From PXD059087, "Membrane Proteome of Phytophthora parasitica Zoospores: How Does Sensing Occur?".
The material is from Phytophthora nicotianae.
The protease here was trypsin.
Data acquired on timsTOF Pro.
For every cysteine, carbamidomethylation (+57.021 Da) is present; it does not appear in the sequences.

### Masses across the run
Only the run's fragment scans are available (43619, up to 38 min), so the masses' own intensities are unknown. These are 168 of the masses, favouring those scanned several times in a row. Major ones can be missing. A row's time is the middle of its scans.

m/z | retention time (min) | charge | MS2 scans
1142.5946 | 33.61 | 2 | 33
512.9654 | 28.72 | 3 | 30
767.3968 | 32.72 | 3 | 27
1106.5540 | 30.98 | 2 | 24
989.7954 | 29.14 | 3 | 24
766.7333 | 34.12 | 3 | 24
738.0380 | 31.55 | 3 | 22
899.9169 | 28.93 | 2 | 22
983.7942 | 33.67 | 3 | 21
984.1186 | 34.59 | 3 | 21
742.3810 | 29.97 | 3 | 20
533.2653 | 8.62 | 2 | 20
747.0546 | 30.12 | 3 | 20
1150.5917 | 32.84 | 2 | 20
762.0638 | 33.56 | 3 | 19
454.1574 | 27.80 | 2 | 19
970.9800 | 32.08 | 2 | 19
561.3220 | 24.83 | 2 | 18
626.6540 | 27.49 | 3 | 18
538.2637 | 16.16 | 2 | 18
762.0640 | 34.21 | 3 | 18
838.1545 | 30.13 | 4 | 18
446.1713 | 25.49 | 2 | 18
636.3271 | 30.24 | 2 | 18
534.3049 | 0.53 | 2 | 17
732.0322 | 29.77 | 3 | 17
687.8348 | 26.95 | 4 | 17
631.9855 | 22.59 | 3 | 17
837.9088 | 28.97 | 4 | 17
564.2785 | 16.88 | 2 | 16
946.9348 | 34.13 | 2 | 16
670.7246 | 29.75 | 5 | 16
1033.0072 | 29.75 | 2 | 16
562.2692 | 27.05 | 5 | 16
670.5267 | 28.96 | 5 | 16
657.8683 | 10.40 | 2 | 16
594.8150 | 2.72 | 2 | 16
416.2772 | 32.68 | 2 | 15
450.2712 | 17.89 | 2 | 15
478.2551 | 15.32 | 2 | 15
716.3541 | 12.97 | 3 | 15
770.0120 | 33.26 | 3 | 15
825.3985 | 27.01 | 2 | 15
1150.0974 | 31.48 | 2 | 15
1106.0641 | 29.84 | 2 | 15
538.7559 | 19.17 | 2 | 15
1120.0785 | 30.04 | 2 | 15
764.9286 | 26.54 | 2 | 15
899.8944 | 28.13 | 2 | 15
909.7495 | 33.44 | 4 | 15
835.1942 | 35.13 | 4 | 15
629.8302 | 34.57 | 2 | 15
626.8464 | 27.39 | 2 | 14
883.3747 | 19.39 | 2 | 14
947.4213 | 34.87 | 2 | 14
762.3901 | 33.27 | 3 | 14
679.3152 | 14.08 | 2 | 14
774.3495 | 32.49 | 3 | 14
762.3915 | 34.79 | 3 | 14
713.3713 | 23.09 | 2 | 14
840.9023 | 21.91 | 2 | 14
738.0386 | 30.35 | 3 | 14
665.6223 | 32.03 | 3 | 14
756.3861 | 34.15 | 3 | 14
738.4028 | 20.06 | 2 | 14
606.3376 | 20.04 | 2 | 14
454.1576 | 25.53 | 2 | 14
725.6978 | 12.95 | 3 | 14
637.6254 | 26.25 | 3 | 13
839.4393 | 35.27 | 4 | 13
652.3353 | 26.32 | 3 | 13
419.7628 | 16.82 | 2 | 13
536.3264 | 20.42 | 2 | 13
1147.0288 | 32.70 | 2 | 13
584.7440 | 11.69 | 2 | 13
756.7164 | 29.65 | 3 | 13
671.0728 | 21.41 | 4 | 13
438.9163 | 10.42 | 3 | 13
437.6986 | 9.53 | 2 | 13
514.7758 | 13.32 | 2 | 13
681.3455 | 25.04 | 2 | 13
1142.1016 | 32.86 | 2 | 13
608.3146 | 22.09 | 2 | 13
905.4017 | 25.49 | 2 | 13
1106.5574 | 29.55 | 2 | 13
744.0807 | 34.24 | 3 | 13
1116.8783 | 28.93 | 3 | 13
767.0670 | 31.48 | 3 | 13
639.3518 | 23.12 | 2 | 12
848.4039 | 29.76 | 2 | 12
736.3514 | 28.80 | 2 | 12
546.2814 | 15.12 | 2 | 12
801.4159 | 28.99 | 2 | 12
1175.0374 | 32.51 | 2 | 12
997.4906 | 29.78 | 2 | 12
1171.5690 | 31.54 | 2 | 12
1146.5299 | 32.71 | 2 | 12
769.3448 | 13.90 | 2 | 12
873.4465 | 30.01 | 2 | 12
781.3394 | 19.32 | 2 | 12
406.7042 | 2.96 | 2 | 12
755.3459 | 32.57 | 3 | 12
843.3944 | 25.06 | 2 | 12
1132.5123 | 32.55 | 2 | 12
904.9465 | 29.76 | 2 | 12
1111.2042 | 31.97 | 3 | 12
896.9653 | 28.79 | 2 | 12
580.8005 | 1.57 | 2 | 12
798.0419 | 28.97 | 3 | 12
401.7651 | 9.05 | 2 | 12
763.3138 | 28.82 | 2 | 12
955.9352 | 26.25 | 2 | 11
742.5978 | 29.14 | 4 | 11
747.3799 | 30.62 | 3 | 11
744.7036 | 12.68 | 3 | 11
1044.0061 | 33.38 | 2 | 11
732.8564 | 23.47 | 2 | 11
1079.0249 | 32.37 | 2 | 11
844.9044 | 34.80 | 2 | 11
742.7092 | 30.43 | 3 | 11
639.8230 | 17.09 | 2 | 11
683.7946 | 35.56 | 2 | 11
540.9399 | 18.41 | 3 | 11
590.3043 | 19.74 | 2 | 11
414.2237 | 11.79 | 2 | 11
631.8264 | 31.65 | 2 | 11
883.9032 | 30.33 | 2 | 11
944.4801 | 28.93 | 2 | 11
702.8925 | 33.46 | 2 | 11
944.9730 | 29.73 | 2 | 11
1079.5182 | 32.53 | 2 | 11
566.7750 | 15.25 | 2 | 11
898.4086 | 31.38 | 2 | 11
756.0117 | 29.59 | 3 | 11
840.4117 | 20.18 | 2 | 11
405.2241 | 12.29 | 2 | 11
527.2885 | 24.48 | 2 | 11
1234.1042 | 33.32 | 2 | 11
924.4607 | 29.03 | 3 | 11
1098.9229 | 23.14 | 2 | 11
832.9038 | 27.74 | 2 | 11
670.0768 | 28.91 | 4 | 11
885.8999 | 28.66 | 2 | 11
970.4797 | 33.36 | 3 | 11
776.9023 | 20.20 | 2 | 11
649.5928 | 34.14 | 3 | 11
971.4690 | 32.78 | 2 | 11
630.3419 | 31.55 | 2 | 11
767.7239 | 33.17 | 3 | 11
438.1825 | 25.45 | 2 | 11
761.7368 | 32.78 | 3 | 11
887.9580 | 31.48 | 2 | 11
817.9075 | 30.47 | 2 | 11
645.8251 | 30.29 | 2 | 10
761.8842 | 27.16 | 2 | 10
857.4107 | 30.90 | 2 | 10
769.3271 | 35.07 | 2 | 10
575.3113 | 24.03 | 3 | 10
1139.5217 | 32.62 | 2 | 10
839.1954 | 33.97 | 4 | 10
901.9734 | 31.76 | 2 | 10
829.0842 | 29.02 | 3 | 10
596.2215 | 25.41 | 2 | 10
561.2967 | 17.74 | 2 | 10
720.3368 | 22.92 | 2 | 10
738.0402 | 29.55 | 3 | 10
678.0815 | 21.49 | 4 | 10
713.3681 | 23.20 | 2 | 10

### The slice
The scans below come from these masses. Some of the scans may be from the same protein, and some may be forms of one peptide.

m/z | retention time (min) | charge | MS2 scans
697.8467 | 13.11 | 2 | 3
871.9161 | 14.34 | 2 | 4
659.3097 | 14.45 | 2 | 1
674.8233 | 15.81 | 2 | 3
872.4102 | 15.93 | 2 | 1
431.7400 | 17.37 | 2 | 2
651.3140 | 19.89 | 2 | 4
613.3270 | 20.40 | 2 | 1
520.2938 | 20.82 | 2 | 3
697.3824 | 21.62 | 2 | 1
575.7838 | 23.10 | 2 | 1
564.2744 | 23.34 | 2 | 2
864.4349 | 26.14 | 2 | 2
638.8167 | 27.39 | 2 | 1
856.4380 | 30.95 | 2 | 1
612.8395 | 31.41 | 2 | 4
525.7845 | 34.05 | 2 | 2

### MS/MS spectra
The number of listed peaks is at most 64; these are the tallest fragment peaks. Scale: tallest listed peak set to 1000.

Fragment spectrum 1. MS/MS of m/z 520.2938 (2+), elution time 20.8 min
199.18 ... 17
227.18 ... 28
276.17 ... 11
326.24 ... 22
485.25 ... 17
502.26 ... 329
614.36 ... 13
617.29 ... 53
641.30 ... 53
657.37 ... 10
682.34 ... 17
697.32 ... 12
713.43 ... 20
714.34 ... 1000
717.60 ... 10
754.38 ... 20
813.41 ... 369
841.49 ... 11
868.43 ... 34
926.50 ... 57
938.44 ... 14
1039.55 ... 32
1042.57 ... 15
Candidate sequences:
1. ILVPDPETR | 99%
Protein: non-specific serine/threonine protein kinase (AM588_10007629, A0A0W8D991)
Fragment ions: 199.18: a2 | 227.18: b2 | 276.17: y2 | 326.24: b3 | 502.26: y4 | 617.29: y5 | 697.32: y6-NH3 | 714.34: y6 | 813.41: y7 | 926.50: y8

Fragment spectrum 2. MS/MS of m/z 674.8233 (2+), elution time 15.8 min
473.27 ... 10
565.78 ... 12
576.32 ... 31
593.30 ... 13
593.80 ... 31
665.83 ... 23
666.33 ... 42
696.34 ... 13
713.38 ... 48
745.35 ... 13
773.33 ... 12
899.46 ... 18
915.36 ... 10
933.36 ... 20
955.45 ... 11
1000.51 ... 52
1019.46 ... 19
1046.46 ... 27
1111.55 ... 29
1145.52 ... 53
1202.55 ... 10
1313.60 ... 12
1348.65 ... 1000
Candidate sequences:
1. YGQTWHCIVGK | 90%
Protein: Dynein light chain (AM587_10004068, W2MNG3)
Fragment ions: 576.32: y5 | 593.30: y10++ | 713.38: y6 | 899.46: y7 | 915.36: b7-H2O | 933.36: b7 | 1000.51: y8 | 1046.46: b8 | 1111.55: y9-NH3 | 1145.52: b9 | 1202.55: b10 | 1348.65: parent

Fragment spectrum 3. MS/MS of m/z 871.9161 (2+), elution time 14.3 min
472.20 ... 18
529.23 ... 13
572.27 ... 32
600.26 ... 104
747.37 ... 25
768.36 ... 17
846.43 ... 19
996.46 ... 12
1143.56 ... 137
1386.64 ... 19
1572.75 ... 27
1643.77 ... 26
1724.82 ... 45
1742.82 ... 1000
Candidate sequences:
1. VAGEDGAPAEVQDGVGSGK | 90%
Protein: Dynein light chain (AM587_10004068, W2MNG3)
Fragment ions: 472.20: b5 | 529.23: b6 | 572.27: a7 | 600.26: b7 | 747.37: y8 | 768.36: b9 | 846.43: y9 | 996.46: b11 | 1143.56: y12 | 1386.64: y15 | 1643.77: y18 | 1742.82: parent

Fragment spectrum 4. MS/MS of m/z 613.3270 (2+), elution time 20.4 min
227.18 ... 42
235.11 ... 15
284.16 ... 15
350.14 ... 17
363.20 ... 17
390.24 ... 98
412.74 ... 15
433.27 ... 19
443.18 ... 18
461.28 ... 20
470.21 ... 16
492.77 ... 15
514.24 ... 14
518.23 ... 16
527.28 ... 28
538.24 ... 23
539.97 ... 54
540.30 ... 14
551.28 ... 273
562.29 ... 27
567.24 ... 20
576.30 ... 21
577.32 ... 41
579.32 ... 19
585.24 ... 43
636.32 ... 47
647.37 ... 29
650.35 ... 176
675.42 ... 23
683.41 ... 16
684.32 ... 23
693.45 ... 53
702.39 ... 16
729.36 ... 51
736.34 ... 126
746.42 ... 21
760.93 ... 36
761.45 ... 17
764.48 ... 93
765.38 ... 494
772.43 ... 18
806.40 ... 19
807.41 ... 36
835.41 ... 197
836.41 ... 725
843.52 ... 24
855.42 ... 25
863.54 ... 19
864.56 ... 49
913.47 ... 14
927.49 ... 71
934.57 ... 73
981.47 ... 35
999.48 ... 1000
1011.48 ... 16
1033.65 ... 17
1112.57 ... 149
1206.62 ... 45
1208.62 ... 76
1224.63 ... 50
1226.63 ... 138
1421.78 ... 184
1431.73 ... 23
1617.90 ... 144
Candidate sequences:
1. LLYADVSTSTR | 99%
Protein: Mitochondrial proton/calcium exchanger protein (L916_18471, W2I1V8)
Fragment ions: 227.18: b2 | 235.11: YA internal | 350.14: YAD internal | 363.20: y3 | 390.24: b3 | 461.28: b4 | 551.28: y5 | 576.30: b5 | 650.35: y6 | 765.38: y7 | 836.41: y8 | 981.47: y9-H2O | 999.48: y9 | 1112.57: y10

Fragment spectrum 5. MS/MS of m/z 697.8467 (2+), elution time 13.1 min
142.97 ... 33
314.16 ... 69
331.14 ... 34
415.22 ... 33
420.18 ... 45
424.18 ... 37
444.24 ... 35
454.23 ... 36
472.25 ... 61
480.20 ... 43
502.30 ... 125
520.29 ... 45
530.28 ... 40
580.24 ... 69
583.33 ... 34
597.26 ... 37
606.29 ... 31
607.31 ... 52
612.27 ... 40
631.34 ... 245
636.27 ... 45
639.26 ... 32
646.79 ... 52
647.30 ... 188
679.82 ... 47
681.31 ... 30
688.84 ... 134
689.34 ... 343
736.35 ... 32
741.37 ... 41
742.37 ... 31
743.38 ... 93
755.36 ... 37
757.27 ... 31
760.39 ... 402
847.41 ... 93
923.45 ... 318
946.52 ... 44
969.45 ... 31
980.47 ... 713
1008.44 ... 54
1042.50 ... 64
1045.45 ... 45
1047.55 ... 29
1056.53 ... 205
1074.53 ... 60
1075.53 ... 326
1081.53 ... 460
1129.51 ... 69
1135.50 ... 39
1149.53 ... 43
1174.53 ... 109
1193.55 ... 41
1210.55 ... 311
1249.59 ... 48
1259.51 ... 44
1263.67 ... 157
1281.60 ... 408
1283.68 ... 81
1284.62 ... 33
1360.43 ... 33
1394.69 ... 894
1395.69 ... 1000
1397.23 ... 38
Candidate sequences:
1. IAETGYEEQNIK | 99%
Protein: Uncharacterized protein (L917_13127, W2KR86)
Fragment ions: 415.22: b4 | 454.23: b5-H2O | 472.25: b5 | 502.30: y4 | 631.34: y5 | 688.84: parent-H2O++ | 689.34: parent-NH3++ | 742.37: y6-H2O | 760.39: y6 | 923.45: y7 | 980.47: y8 | 1081.53: y9 | 1135.50: b10 | 1193.55: y10-NH3 | 1210.55: y10 | 1281.60: y11 | 1394.69: parent | 1395.69: parent isotope

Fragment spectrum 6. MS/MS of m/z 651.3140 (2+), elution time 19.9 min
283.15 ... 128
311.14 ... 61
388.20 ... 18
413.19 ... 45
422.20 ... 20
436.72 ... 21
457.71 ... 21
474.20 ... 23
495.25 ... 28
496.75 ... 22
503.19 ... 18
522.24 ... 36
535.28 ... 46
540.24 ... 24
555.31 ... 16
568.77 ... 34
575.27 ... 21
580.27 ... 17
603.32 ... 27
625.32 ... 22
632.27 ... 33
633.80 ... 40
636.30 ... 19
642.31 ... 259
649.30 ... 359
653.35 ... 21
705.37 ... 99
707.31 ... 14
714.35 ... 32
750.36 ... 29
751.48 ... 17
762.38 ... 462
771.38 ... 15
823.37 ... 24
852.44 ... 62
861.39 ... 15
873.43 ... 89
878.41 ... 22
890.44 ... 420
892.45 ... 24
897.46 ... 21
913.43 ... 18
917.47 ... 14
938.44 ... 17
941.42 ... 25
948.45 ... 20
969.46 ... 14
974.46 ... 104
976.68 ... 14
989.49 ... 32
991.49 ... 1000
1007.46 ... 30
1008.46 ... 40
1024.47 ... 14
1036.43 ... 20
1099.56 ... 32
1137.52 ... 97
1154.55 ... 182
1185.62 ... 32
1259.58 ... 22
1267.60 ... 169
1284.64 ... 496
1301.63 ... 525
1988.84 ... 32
Candidate sequences:
1. FYTQLNEQMK | 99%
Protein: non-specific serine/threonine protein kinase (AM588_10007629, A0A0W8D991)
Fragment ions: 283.15: a2 | 311.14: b2 | 436.72: y7-H2O++ | 503.19: NEQM internal | 522.24: b4-H2O | 540.24: b4 | 568.77: y9-H2O++ | 632.27: y5-NH3 | 636.30: b5-NH3 | 642.31: parent-H2O++ | 649.30: y5 | 750.36: b6-NH3 | 762.38: y6 | 878.41: b7-H2O | 890.44: y7 | 974.46: y8-NH3 | 991.49: y8 | 1007.46: b8-NH3 | 1024.47: b8 | 1137.52: b9-H2O | 1154.55: y9 | 1301.63: parent

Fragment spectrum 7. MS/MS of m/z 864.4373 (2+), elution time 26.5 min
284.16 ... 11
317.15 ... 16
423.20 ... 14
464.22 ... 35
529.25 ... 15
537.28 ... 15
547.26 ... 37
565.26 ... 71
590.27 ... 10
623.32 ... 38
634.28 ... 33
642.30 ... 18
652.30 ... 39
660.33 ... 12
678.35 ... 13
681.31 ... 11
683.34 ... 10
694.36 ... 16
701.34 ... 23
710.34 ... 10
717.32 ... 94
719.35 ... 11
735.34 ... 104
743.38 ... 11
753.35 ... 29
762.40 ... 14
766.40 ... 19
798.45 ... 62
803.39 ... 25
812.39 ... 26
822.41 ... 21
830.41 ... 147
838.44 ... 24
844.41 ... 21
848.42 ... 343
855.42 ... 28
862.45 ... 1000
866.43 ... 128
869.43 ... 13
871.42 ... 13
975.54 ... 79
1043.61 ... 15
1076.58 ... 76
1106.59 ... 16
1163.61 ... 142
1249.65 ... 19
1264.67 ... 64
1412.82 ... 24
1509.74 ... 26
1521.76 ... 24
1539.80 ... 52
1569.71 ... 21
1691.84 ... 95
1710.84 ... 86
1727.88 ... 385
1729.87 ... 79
Candidate sequences:
1. STQFTSTIPAASIM[+15.9949]TR | 99%
Protein: non-specific serine/threonine protein kinase (AM588_10007629, A0A0W8D991)
Fragment ions: 317.15: b3 | 423.20: y3 | 464.22: b4 | 547.26: b5-H2O | 565.26: b5 | 623.32: y5 | 634.28: b6-H2O | 652.30: b6 | 694.36: y6 | 735.34: b7-H2O | 753.35: b7 | 798.45: y8-CH4SO | 838.44: a8 | 848.42: b8-H2O | 862.45: y8 | 866.43: b8 | 975.54: y9 | 1076.58: y10 | 1163.61: y11 | 1264.67: y12 | 1539.80: y14 | 1727.88: parent

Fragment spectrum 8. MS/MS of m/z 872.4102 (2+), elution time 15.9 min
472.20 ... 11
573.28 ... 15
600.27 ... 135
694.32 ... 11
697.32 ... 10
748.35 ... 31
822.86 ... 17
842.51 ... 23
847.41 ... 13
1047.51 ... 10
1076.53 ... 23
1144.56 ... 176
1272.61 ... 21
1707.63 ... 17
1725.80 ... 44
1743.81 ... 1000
Compared with scan 3, the neutral mass is about 0.99 Da heavier. Recurring here: that scan's b5 and b7. Moved by the same mass: scan 3's y8 to 748.35, y9 to 847.41, y12 to 1144.56.
Candidate sequences:
1. VAGEDGAPAEVQ[+0.9840]DGVGSGK | 80%
Protein: Dynein light chain (AM587_10004068, W2MNG3), if the peptide is right
Fragment ions: 472.20: b5 | 600.27: b7 | 694.32: y15++ | 697.32: b8 | 748.35: y8 | 822.86: y18++ | 847.41: y9 | 1047.51: y11 | 1144.56: y12 | 1272.61: y14 | 1743.81: parent

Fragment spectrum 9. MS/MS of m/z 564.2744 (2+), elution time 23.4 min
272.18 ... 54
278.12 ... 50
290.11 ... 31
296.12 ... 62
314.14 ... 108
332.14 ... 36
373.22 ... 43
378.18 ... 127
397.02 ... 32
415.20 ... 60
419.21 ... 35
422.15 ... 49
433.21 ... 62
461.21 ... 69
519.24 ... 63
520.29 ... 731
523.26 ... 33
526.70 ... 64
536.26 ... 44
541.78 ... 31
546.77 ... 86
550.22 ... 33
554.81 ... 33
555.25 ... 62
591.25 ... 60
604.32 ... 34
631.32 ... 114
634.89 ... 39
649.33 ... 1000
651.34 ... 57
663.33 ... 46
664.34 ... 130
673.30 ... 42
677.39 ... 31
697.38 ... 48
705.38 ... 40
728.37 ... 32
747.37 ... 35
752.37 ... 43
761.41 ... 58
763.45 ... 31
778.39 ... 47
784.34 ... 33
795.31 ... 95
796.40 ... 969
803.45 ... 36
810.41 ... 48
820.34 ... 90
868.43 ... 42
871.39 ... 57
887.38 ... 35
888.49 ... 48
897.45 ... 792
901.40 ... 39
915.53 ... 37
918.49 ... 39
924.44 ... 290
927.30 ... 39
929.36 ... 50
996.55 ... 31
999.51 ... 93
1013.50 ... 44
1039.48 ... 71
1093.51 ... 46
Candidate sequences:
1. ETTFEFTPR | 99%
Protein: MRH domain-containing protein (L917_09386, W2L4D6)
Fragment ions: 332.14: b3 | 373.22: y3 | 461.21: b4-H2O | 520.29: y4 | 631.32: y5-H2O | 649.33: y5 | 778.39: y6-H2O | 796.40: y6 | 897.45: y7

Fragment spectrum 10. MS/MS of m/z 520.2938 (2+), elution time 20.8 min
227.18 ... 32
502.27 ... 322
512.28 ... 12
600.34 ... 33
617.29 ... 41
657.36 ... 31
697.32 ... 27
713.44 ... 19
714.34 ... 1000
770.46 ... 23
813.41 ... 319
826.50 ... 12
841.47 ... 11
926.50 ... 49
The same precursor as scan 1 and at about the same time. Recurring here: that scan's b2, y4, y5, y6, y7 and y8.
Candidate sequences:
1. ILVPDPETR | 99%
Protein: non-specific serine/threonine protein kinase (AM588_10007629, A0A0W8D991)
Fragment ions: 227.18: b2 | 502.27: y4 | 617.29: y5 | 697.32: y6-NH3 | 714.34: y6 | 813.41: y7 | 926.50: y8

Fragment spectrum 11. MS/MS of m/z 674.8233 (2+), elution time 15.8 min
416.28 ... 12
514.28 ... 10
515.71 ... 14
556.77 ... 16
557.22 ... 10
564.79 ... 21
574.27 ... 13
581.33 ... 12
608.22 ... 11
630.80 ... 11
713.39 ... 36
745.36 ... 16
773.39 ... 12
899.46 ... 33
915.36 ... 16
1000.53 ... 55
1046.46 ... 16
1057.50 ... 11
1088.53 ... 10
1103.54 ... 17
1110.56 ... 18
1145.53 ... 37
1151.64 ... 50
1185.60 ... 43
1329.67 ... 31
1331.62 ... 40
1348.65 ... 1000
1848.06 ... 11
Same precursor as scan 2 and at about the same time. Recurring here: that scan's b8, b9, y6, y7 and y8.
Candidate sequences:
1. YGQTWHCIVGK | 90%
Protein: Dynein light chain (AM587_10004068, W2MNG3)
Fragment ions: 416.28: y4 | 564.79: y9++ | 713.39: y6 | 899.46: y7 | 915.36: b7-H2O | 1000.53: y8 | 1046.46: b8 | 1110.56: y9-H2O | 1145.53: b9 | 1185.60: y10

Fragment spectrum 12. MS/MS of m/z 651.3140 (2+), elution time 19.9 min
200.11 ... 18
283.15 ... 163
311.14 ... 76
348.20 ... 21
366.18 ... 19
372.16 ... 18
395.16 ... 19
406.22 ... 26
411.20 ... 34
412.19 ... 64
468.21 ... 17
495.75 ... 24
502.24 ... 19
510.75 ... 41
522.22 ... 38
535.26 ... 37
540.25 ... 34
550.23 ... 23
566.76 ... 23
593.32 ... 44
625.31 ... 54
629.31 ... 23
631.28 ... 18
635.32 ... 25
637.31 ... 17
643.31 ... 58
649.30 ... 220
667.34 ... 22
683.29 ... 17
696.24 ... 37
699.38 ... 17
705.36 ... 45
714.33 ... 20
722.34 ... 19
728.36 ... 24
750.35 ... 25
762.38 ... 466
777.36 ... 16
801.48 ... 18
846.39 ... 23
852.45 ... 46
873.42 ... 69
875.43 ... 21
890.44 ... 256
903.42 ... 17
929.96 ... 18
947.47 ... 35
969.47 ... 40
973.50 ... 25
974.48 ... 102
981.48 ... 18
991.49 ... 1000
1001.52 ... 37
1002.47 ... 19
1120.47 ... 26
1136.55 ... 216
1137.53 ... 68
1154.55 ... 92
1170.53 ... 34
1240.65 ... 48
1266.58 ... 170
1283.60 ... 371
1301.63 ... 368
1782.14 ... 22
The same precursor as scan 6 and at about the same time. Recurring here: that scan's b2, b4, y5, y6, y7, y8 and y9.
Candidate sequences:
1. FYTQLNEQMK | 99%
Protein: non-specific serine/threonine protein kinase (AM588_10007629, A0A0W8D991)
Fragment ions: 283.15: a2 | 311.14: b2 | 406.22: y3 | 412.19: b3 | 535.26: y4 | 540.25: b4 | 635.32: b5-H2O | 649.30: y5 | 750.35: b6-NH3 | 762.38: y6 | 873.42: y7-NH3 | 890.44: y7 | 991.49: y8 | 1136.55: y9-H2O | 1154.55: y9 | 1301.63: parent

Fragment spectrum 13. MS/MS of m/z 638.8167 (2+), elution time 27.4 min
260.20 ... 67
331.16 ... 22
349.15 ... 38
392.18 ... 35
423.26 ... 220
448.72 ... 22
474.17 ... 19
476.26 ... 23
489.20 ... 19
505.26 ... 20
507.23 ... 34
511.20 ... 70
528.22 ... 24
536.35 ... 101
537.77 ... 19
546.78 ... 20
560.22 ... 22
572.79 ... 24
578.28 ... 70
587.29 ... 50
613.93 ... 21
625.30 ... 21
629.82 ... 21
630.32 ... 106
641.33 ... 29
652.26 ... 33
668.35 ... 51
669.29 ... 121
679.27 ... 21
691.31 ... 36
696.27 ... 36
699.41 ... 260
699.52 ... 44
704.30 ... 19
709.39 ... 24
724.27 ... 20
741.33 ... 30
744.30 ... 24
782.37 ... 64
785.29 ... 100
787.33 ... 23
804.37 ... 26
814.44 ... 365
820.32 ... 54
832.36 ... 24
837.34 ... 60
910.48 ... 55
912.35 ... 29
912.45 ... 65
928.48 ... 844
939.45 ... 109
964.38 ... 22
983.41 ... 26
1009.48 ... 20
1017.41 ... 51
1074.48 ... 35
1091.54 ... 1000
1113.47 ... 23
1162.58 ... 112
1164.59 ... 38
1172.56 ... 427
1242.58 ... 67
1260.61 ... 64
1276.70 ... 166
Candidate sequences:
1. NAYNDYLYLK | 99%
Protein: MRH domain-containing protein (L917_09386, W2L4D6)
Fragment ions: 260.20: y2 | 349.15: b3 | 392.18: DYL internal | 423.26: y3 | 536.35: y4 | 537.77: y8-NH3++ | 560.22: b5-H2O | 572.79: y9-H2O++ | 629.82: parent-H2O++ | 699.41: y5 | 814.44: y6 | 837.34: b7-NH3 | 910.48: y7-H2O | 928.48: y7 | 1091.54: y8 | 1162.58: y9

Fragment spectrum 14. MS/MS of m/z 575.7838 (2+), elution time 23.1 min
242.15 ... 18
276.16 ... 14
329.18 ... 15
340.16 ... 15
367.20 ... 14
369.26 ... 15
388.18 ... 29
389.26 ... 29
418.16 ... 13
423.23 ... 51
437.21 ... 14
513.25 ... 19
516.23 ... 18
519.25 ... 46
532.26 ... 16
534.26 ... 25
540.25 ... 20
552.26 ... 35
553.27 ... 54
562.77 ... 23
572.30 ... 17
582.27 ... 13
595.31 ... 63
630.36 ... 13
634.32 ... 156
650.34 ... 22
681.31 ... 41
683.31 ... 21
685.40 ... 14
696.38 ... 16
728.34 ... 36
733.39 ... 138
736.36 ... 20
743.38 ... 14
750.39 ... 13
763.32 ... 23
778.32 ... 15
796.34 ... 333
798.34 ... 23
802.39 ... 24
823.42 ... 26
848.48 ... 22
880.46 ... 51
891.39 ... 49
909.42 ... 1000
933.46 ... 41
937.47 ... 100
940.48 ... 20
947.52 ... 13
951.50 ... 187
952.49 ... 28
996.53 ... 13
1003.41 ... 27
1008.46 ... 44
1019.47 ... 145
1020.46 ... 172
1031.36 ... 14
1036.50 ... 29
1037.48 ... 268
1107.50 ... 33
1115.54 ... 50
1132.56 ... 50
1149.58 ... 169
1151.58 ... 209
Candidate sequences:
1. IQLDEEFEK | 99%
Protein: Uncharacterized protein (L917_13127, W2KR86)
Fragment ions: 242.15: b2 | 276.16: y2 | 423.23: y3 | 519.25: y8++ | 534.26: y4-H2O | 582.27: b5-NH3 | 681.31: y5 | 728.34: b6 | 778.32: y6-H2O | 796.34: y6 | 909.42: y7 | 1019.47: y8-H2O | 1020.46: y8-NH3 | 1037.48: y8

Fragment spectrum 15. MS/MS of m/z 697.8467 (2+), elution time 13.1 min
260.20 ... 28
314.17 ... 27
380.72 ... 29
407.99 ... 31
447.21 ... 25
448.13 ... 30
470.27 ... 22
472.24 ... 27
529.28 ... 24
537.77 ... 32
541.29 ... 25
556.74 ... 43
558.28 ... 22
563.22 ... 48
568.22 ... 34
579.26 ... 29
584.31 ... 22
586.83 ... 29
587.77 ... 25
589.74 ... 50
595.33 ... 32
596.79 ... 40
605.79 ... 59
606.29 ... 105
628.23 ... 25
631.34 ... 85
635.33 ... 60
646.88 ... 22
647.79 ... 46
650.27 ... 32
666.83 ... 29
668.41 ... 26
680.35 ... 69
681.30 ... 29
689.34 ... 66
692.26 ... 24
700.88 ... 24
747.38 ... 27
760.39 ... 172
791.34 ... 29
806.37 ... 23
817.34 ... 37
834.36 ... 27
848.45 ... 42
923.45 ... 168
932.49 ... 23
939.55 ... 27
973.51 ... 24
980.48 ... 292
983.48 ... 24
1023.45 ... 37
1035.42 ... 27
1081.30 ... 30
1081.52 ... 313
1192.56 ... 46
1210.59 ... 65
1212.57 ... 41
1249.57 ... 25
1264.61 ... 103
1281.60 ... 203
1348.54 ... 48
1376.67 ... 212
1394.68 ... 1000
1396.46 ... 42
The same precursor as scan 5 and at about the same time. The peaks in common include that scan's b5, y5, y6, y7, y8, y9 and y11.
Candidate sequences:
1. IAETGYEEQNIK | 99%
Protein: Uncharacterized protein (L917_13127, W2KR86)
Fragment ions: 260.20: y2 | 314.17: b3 | 472.24: b5 | 605.79: y10++ | 631.34: y5 | 689.34: parent-NH3++ | 760.39: y6 | 923.45: y7 | 980.48: y8 | 1081.52: y9 | 1192.56: y10-H2O | 1281.60: y11 | 1394.68: parent

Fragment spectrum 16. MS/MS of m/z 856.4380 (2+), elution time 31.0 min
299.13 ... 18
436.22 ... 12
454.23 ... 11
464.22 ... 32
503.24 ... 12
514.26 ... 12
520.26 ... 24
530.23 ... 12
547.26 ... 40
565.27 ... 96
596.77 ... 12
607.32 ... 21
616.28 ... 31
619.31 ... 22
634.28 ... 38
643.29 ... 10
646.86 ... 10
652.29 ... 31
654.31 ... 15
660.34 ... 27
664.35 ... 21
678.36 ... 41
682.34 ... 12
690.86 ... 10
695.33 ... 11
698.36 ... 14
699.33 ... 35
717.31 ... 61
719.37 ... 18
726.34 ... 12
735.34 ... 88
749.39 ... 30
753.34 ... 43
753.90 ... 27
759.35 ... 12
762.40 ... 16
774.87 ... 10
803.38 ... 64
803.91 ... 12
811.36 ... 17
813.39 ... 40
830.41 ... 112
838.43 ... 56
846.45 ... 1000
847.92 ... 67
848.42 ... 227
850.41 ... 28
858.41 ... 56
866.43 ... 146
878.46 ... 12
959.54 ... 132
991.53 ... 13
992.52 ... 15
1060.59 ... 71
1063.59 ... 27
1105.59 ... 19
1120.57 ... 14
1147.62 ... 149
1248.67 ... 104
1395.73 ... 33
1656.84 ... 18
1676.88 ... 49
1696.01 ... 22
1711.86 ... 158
Relative to scan 7, the neutral mass is about 16.00 Da lighter. The peaks in common include scan 7's b5, b6, b7 and b8. Shifted by that mass: scan 7's y5 to 607.32, y6 to 678.36, y8 to 846.45, y9 to 959.54, y10 to 1060.59.
Candidate sequences:
1. STQFTSTIPAASIMTR | 99%
Protein: non-specific serine/threonine protein kinase (AM588_10007629, A0A0W8D991)
Fragment ions: 299.13: b3-H2O | 547.26: b5-H2O | 565.27: b5 | 607.32: y5 | 634.28: b6-H2O | 652.29: b6 | 660.34: y6-H2O | 678.36: y6 | 698.36: y13++ | 735.34: b7-H2O | 749.39: y7 | 753.34: b7 | 762.40: y14++ | 803.91: y15-H2O++ | 838.43: a8 | 846.45: y8 | 847.92: parent-NH3++ | 848.42: b8-H2O | 866.43: b8 | 959.54: y9 | 1060.59: y10 | 1147.62: y11 | 1248.67: y12 | 1395.73: y13 | 1711.86: parent

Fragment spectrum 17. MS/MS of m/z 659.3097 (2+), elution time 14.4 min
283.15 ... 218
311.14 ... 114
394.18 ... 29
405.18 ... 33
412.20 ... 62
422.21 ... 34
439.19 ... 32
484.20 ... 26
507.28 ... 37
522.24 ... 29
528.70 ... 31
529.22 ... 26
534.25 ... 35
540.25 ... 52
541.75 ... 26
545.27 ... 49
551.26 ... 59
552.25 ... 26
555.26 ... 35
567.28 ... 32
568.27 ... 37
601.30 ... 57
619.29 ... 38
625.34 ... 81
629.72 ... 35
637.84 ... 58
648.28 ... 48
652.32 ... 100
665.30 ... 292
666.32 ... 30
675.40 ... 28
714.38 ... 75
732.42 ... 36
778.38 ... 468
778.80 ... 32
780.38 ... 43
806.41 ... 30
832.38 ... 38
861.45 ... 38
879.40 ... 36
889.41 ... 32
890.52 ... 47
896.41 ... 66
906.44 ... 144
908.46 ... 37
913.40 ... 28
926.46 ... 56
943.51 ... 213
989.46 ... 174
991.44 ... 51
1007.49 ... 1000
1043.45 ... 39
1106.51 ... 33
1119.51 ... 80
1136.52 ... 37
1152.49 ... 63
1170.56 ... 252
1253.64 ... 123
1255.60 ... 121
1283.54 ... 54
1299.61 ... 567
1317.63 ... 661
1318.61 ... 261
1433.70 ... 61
Against scan 6, the neutral mass is about 15.99 Da heavier. Recurring here: scan 6's b2 and b4. Shifted by that mass: that scan's y5 to 665.30, y6 to 778.38, y7 to 906.44, y8 to 1007.49, y9 to 1170.56.
Candidate sequences:
1. FYTQLNEQM[+15.9949]K | 99%
Protein: non-specific serine/threonine protein kinase (AM588_10007629, A0A0W8D991)
Fragment ions: 283.15: a2 | 311.14: b2 | 394.18: b3-H2O | 405.18: y3-NH3 | 422.21: y3 | 522.24: b4-H2O | 540.25: b4 | 601.30: y5-CH4SO | 648.28: y5-NH3 | 665.30: y5 | 714.38: y6-CH4SO | 778.38: y6 | 879.40: b7-NH3 | 889.41: y7-NH3 | 896.41: b7 | 906.44: y7 | 989.46: y8-H2O | 1007.49: y8 | 1170.56: y9

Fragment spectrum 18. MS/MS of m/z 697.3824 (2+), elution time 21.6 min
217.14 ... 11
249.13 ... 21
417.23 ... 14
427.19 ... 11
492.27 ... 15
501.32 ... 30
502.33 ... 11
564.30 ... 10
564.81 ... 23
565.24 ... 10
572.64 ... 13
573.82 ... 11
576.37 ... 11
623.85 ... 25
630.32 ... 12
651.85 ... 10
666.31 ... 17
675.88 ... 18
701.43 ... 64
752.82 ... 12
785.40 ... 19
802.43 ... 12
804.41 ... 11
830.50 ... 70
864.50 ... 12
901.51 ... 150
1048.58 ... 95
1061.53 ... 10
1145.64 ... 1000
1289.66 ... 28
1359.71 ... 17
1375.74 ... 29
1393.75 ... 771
Candidate sequences:
1. FTPFAESIRPTK | 99%
Protein: PI31 proteasome regulator N-terminal domain-containing protein (AM587_10014748, A0A0W8DW26)
Fragment ions: 501.32: y4 | 564.81: y10-NH3++ | 623.85: y11++ | 701.43: y6 | 901.51: y8 | 1048.58: y9 | 1145.64: y10 | 1393.75: parent

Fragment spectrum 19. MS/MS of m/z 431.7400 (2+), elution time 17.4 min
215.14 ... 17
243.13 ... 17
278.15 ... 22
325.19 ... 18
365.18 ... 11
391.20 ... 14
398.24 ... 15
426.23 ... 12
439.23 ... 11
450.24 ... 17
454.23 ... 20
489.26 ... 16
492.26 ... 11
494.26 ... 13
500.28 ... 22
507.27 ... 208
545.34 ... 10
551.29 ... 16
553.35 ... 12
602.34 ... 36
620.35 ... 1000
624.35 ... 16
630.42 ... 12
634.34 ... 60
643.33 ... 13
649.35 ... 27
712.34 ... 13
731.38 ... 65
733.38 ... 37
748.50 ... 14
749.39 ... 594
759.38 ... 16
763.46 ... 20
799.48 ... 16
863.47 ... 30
Candidate sequences:
1. LELGTAMK | 95%
Protein: Dynein light chain (AM587_10004068, W2MNG3)
Fragment ions: 215.14: a2 | 243.13: b2 | 278.15: y2 | 450.24: y4 | 507.27: y5 | 602.34: y6-H2O | 620.35: y6 | 731.38: y7-H2O | 749.39: y7

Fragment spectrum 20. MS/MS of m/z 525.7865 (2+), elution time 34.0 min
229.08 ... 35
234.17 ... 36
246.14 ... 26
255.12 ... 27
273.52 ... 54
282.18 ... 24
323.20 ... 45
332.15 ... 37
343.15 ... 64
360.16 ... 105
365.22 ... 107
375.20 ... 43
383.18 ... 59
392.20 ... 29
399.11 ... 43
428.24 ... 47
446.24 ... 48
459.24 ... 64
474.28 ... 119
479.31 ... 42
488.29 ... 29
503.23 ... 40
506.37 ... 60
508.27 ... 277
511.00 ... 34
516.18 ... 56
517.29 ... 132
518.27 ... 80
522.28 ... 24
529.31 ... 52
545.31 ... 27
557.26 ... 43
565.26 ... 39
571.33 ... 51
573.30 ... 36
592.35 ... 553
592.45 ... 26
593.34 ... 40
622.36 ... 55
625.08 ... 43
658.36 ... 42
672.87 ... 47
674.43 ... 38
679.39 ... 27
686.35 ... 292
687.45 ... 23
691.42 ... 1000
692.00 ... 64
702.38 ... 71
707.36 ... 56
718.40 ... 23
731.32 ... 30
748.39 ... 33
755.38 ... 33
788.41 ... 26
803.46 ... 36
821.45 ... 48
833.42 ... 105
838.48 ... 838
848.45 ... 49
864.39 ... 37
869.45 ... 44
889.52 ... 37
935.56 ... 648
Candidate sequences:
1. DPFVNIFAK | 98%
Protein: Uncharacterized protein (L917_13127, W2KR86)
Fragment ions: 360.16: b3 | 365.22: y3 | 375.20: NIF internal | 446.24: NIFA internal | 474.28: FVNI internal | 571.33: PFVNI internal | 592.35: y5 | 658.36: a6 | 686.35: b6 | 691.42: y6 | 718.40: PFVNIF internal | 821.45: y7-NH3 | 833.42: b7 | 838.48: y7

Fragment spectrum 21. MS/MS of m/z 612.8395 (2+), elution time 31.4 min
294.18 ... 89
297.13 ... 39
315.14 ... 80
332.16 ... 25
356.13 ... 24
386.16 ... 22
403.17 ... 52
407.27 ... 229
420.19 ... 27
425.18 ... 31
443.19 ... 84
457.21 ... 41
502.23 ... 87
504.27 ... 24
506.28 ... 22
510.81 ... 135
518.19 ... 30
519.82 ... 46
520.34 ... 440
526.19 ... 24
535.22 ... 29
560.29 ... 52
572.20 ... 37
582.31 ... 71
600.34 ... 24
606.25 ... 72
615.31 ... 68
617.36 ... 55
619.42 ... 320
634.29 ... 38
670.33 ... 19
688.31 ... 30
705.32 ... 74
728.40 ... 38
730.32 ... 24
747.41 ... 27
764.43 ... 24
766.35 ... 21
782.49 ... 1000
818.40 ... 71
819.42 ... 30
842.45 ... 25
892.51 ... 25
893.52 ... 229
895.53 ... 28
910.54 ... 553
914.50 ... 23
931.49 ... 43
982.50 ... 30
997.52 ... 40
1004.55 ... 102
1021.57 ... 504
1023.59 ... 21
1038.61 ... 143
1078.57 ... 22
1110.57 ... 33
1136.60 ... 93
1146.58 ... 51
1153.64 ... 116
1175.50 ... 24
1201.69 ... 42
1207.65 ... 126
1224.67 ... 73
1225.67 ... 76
Candidate sequences:
1. ADQQYVLLFK | 99%
Protein: Dynein light chain (AM587_10004068, W2MNG3)
Fragment ions: 294.18: y2 | 315.14: b3 | 407.27: y3 | 420.19: QQY internal | 425.18: b4-H2O | 443.19: b4 | 520.34: y4 | 535.22: DQQY internal | 606.25: b5 | 619.42: y5 | 688.31: b6-NH3 | 705.32: b6 | 782.49: y6 | 818.40: b7 | 893.52: y7-NH3 | 910.54: y7 | 931.49: b8 | 1021.57: y8-NH3 | 1038.61: y8 | 1078.57: b9 | 1136.60: y9-NH3 | 1153.64: y9 | 1224.67: parent | 1225.67: parent isotope

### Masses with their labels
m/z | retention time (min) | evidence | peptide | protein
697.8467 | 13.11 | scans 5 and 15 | IAETGYEEQNIK | Uncharacterized protein (W2KR86)
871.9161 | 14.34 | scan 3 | VAGEDGAPAEVQDGVGSGK | Dynein light chain (W2MNG3)
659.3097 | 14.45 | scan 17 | FYTQLNEQM[+15.9949]K | non-specific serine/threonine protein kinase (A0A0W8D991)
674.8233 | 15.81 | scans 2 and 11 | YGQTWHCIVGK | Dynein light chain (W2MNG3)
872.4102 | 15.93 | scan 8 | VAGEDGAPAEVQ[+0.9840]DGVGSGK (uncertain) | Dynein light chain (W2MNG3), if the peptide is right
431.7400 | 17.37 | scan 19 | LELGTAMK | Dynein light chain (W2MNG3)
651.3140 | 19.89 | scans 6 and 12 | FYTQLNEQMK | non-specific serine/threonine protein kinase (A0A0W8D991)
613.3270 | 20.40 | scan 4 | LLYADVSTSTR | Mitochondrial proton/calcium exchanger protein (W2I1V8)
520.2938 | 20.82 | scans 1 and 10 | ILVPDPETR | non-specific serine/threonine protein kinase (A0A0W8D991)
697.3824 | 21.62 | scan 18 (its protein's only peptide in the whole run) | FTPFAESIRPTK | PI31 proteasome regulator N-terminal domain-containing protein (A0A0W8DW26) (rests on one peptide)
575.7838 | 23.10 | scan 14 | IQLDEEFEK | Uncharacterized protein (W2KR86)
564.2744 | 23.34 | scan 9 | ETTFEFTPR | MRH domain-containing protein (W2L4D6)
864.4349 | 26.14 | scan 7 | STQFTSTIPAASIM[+15.9949]TR | non-specific serine/threonine protein kinase (A0A0W8D991)
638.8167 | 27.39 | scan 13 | NAYNDYLYLK | MRH domain-containing protein (W2L4D6)
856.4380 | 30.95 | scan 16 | STQFTSTIPAASIMTR | non-specific serine/threonine protein kinase (A0A0W8D991)
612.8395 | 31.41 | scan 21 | ADQQYVLLFK | Dynein light chain (W2MNG3)
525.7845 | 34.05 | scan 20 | DPFVNIFAK | Uncharacterized protein (W2KR86)

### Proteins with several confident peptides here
- Scans 1, 6, 7, 10, 12, 16 and 17: 3 peptides of non-specific serine/threonine protein kinase (AM588_10007629, A0A0W8D991). These scans cover residues 333-341, 452-467 and 529-538 of its 547 residues.
- Scans 2, 3, 11, 19 and 21: 4 peptides of Dynein light chain (AM587_10004068, W2MNG3). These scans cover residues 9-27, 36-43, 77-87 and 105-114 of its 117 residues. Scan 8 may belong here too.
- Scans 5, 14, 15 and 20: 3 peptides of Uncharacterized protein (L917_13127, W2KR86). These scans cover residues 32-40, 127-138 and 152-160 of its 723 residues.
- Scans 9 and 13: 2 peptides of MRH domain-containing protein (L917_09386, W2L4D6). These scans cover residues 1003-1012 and 1028-1036 of its 1076 residues.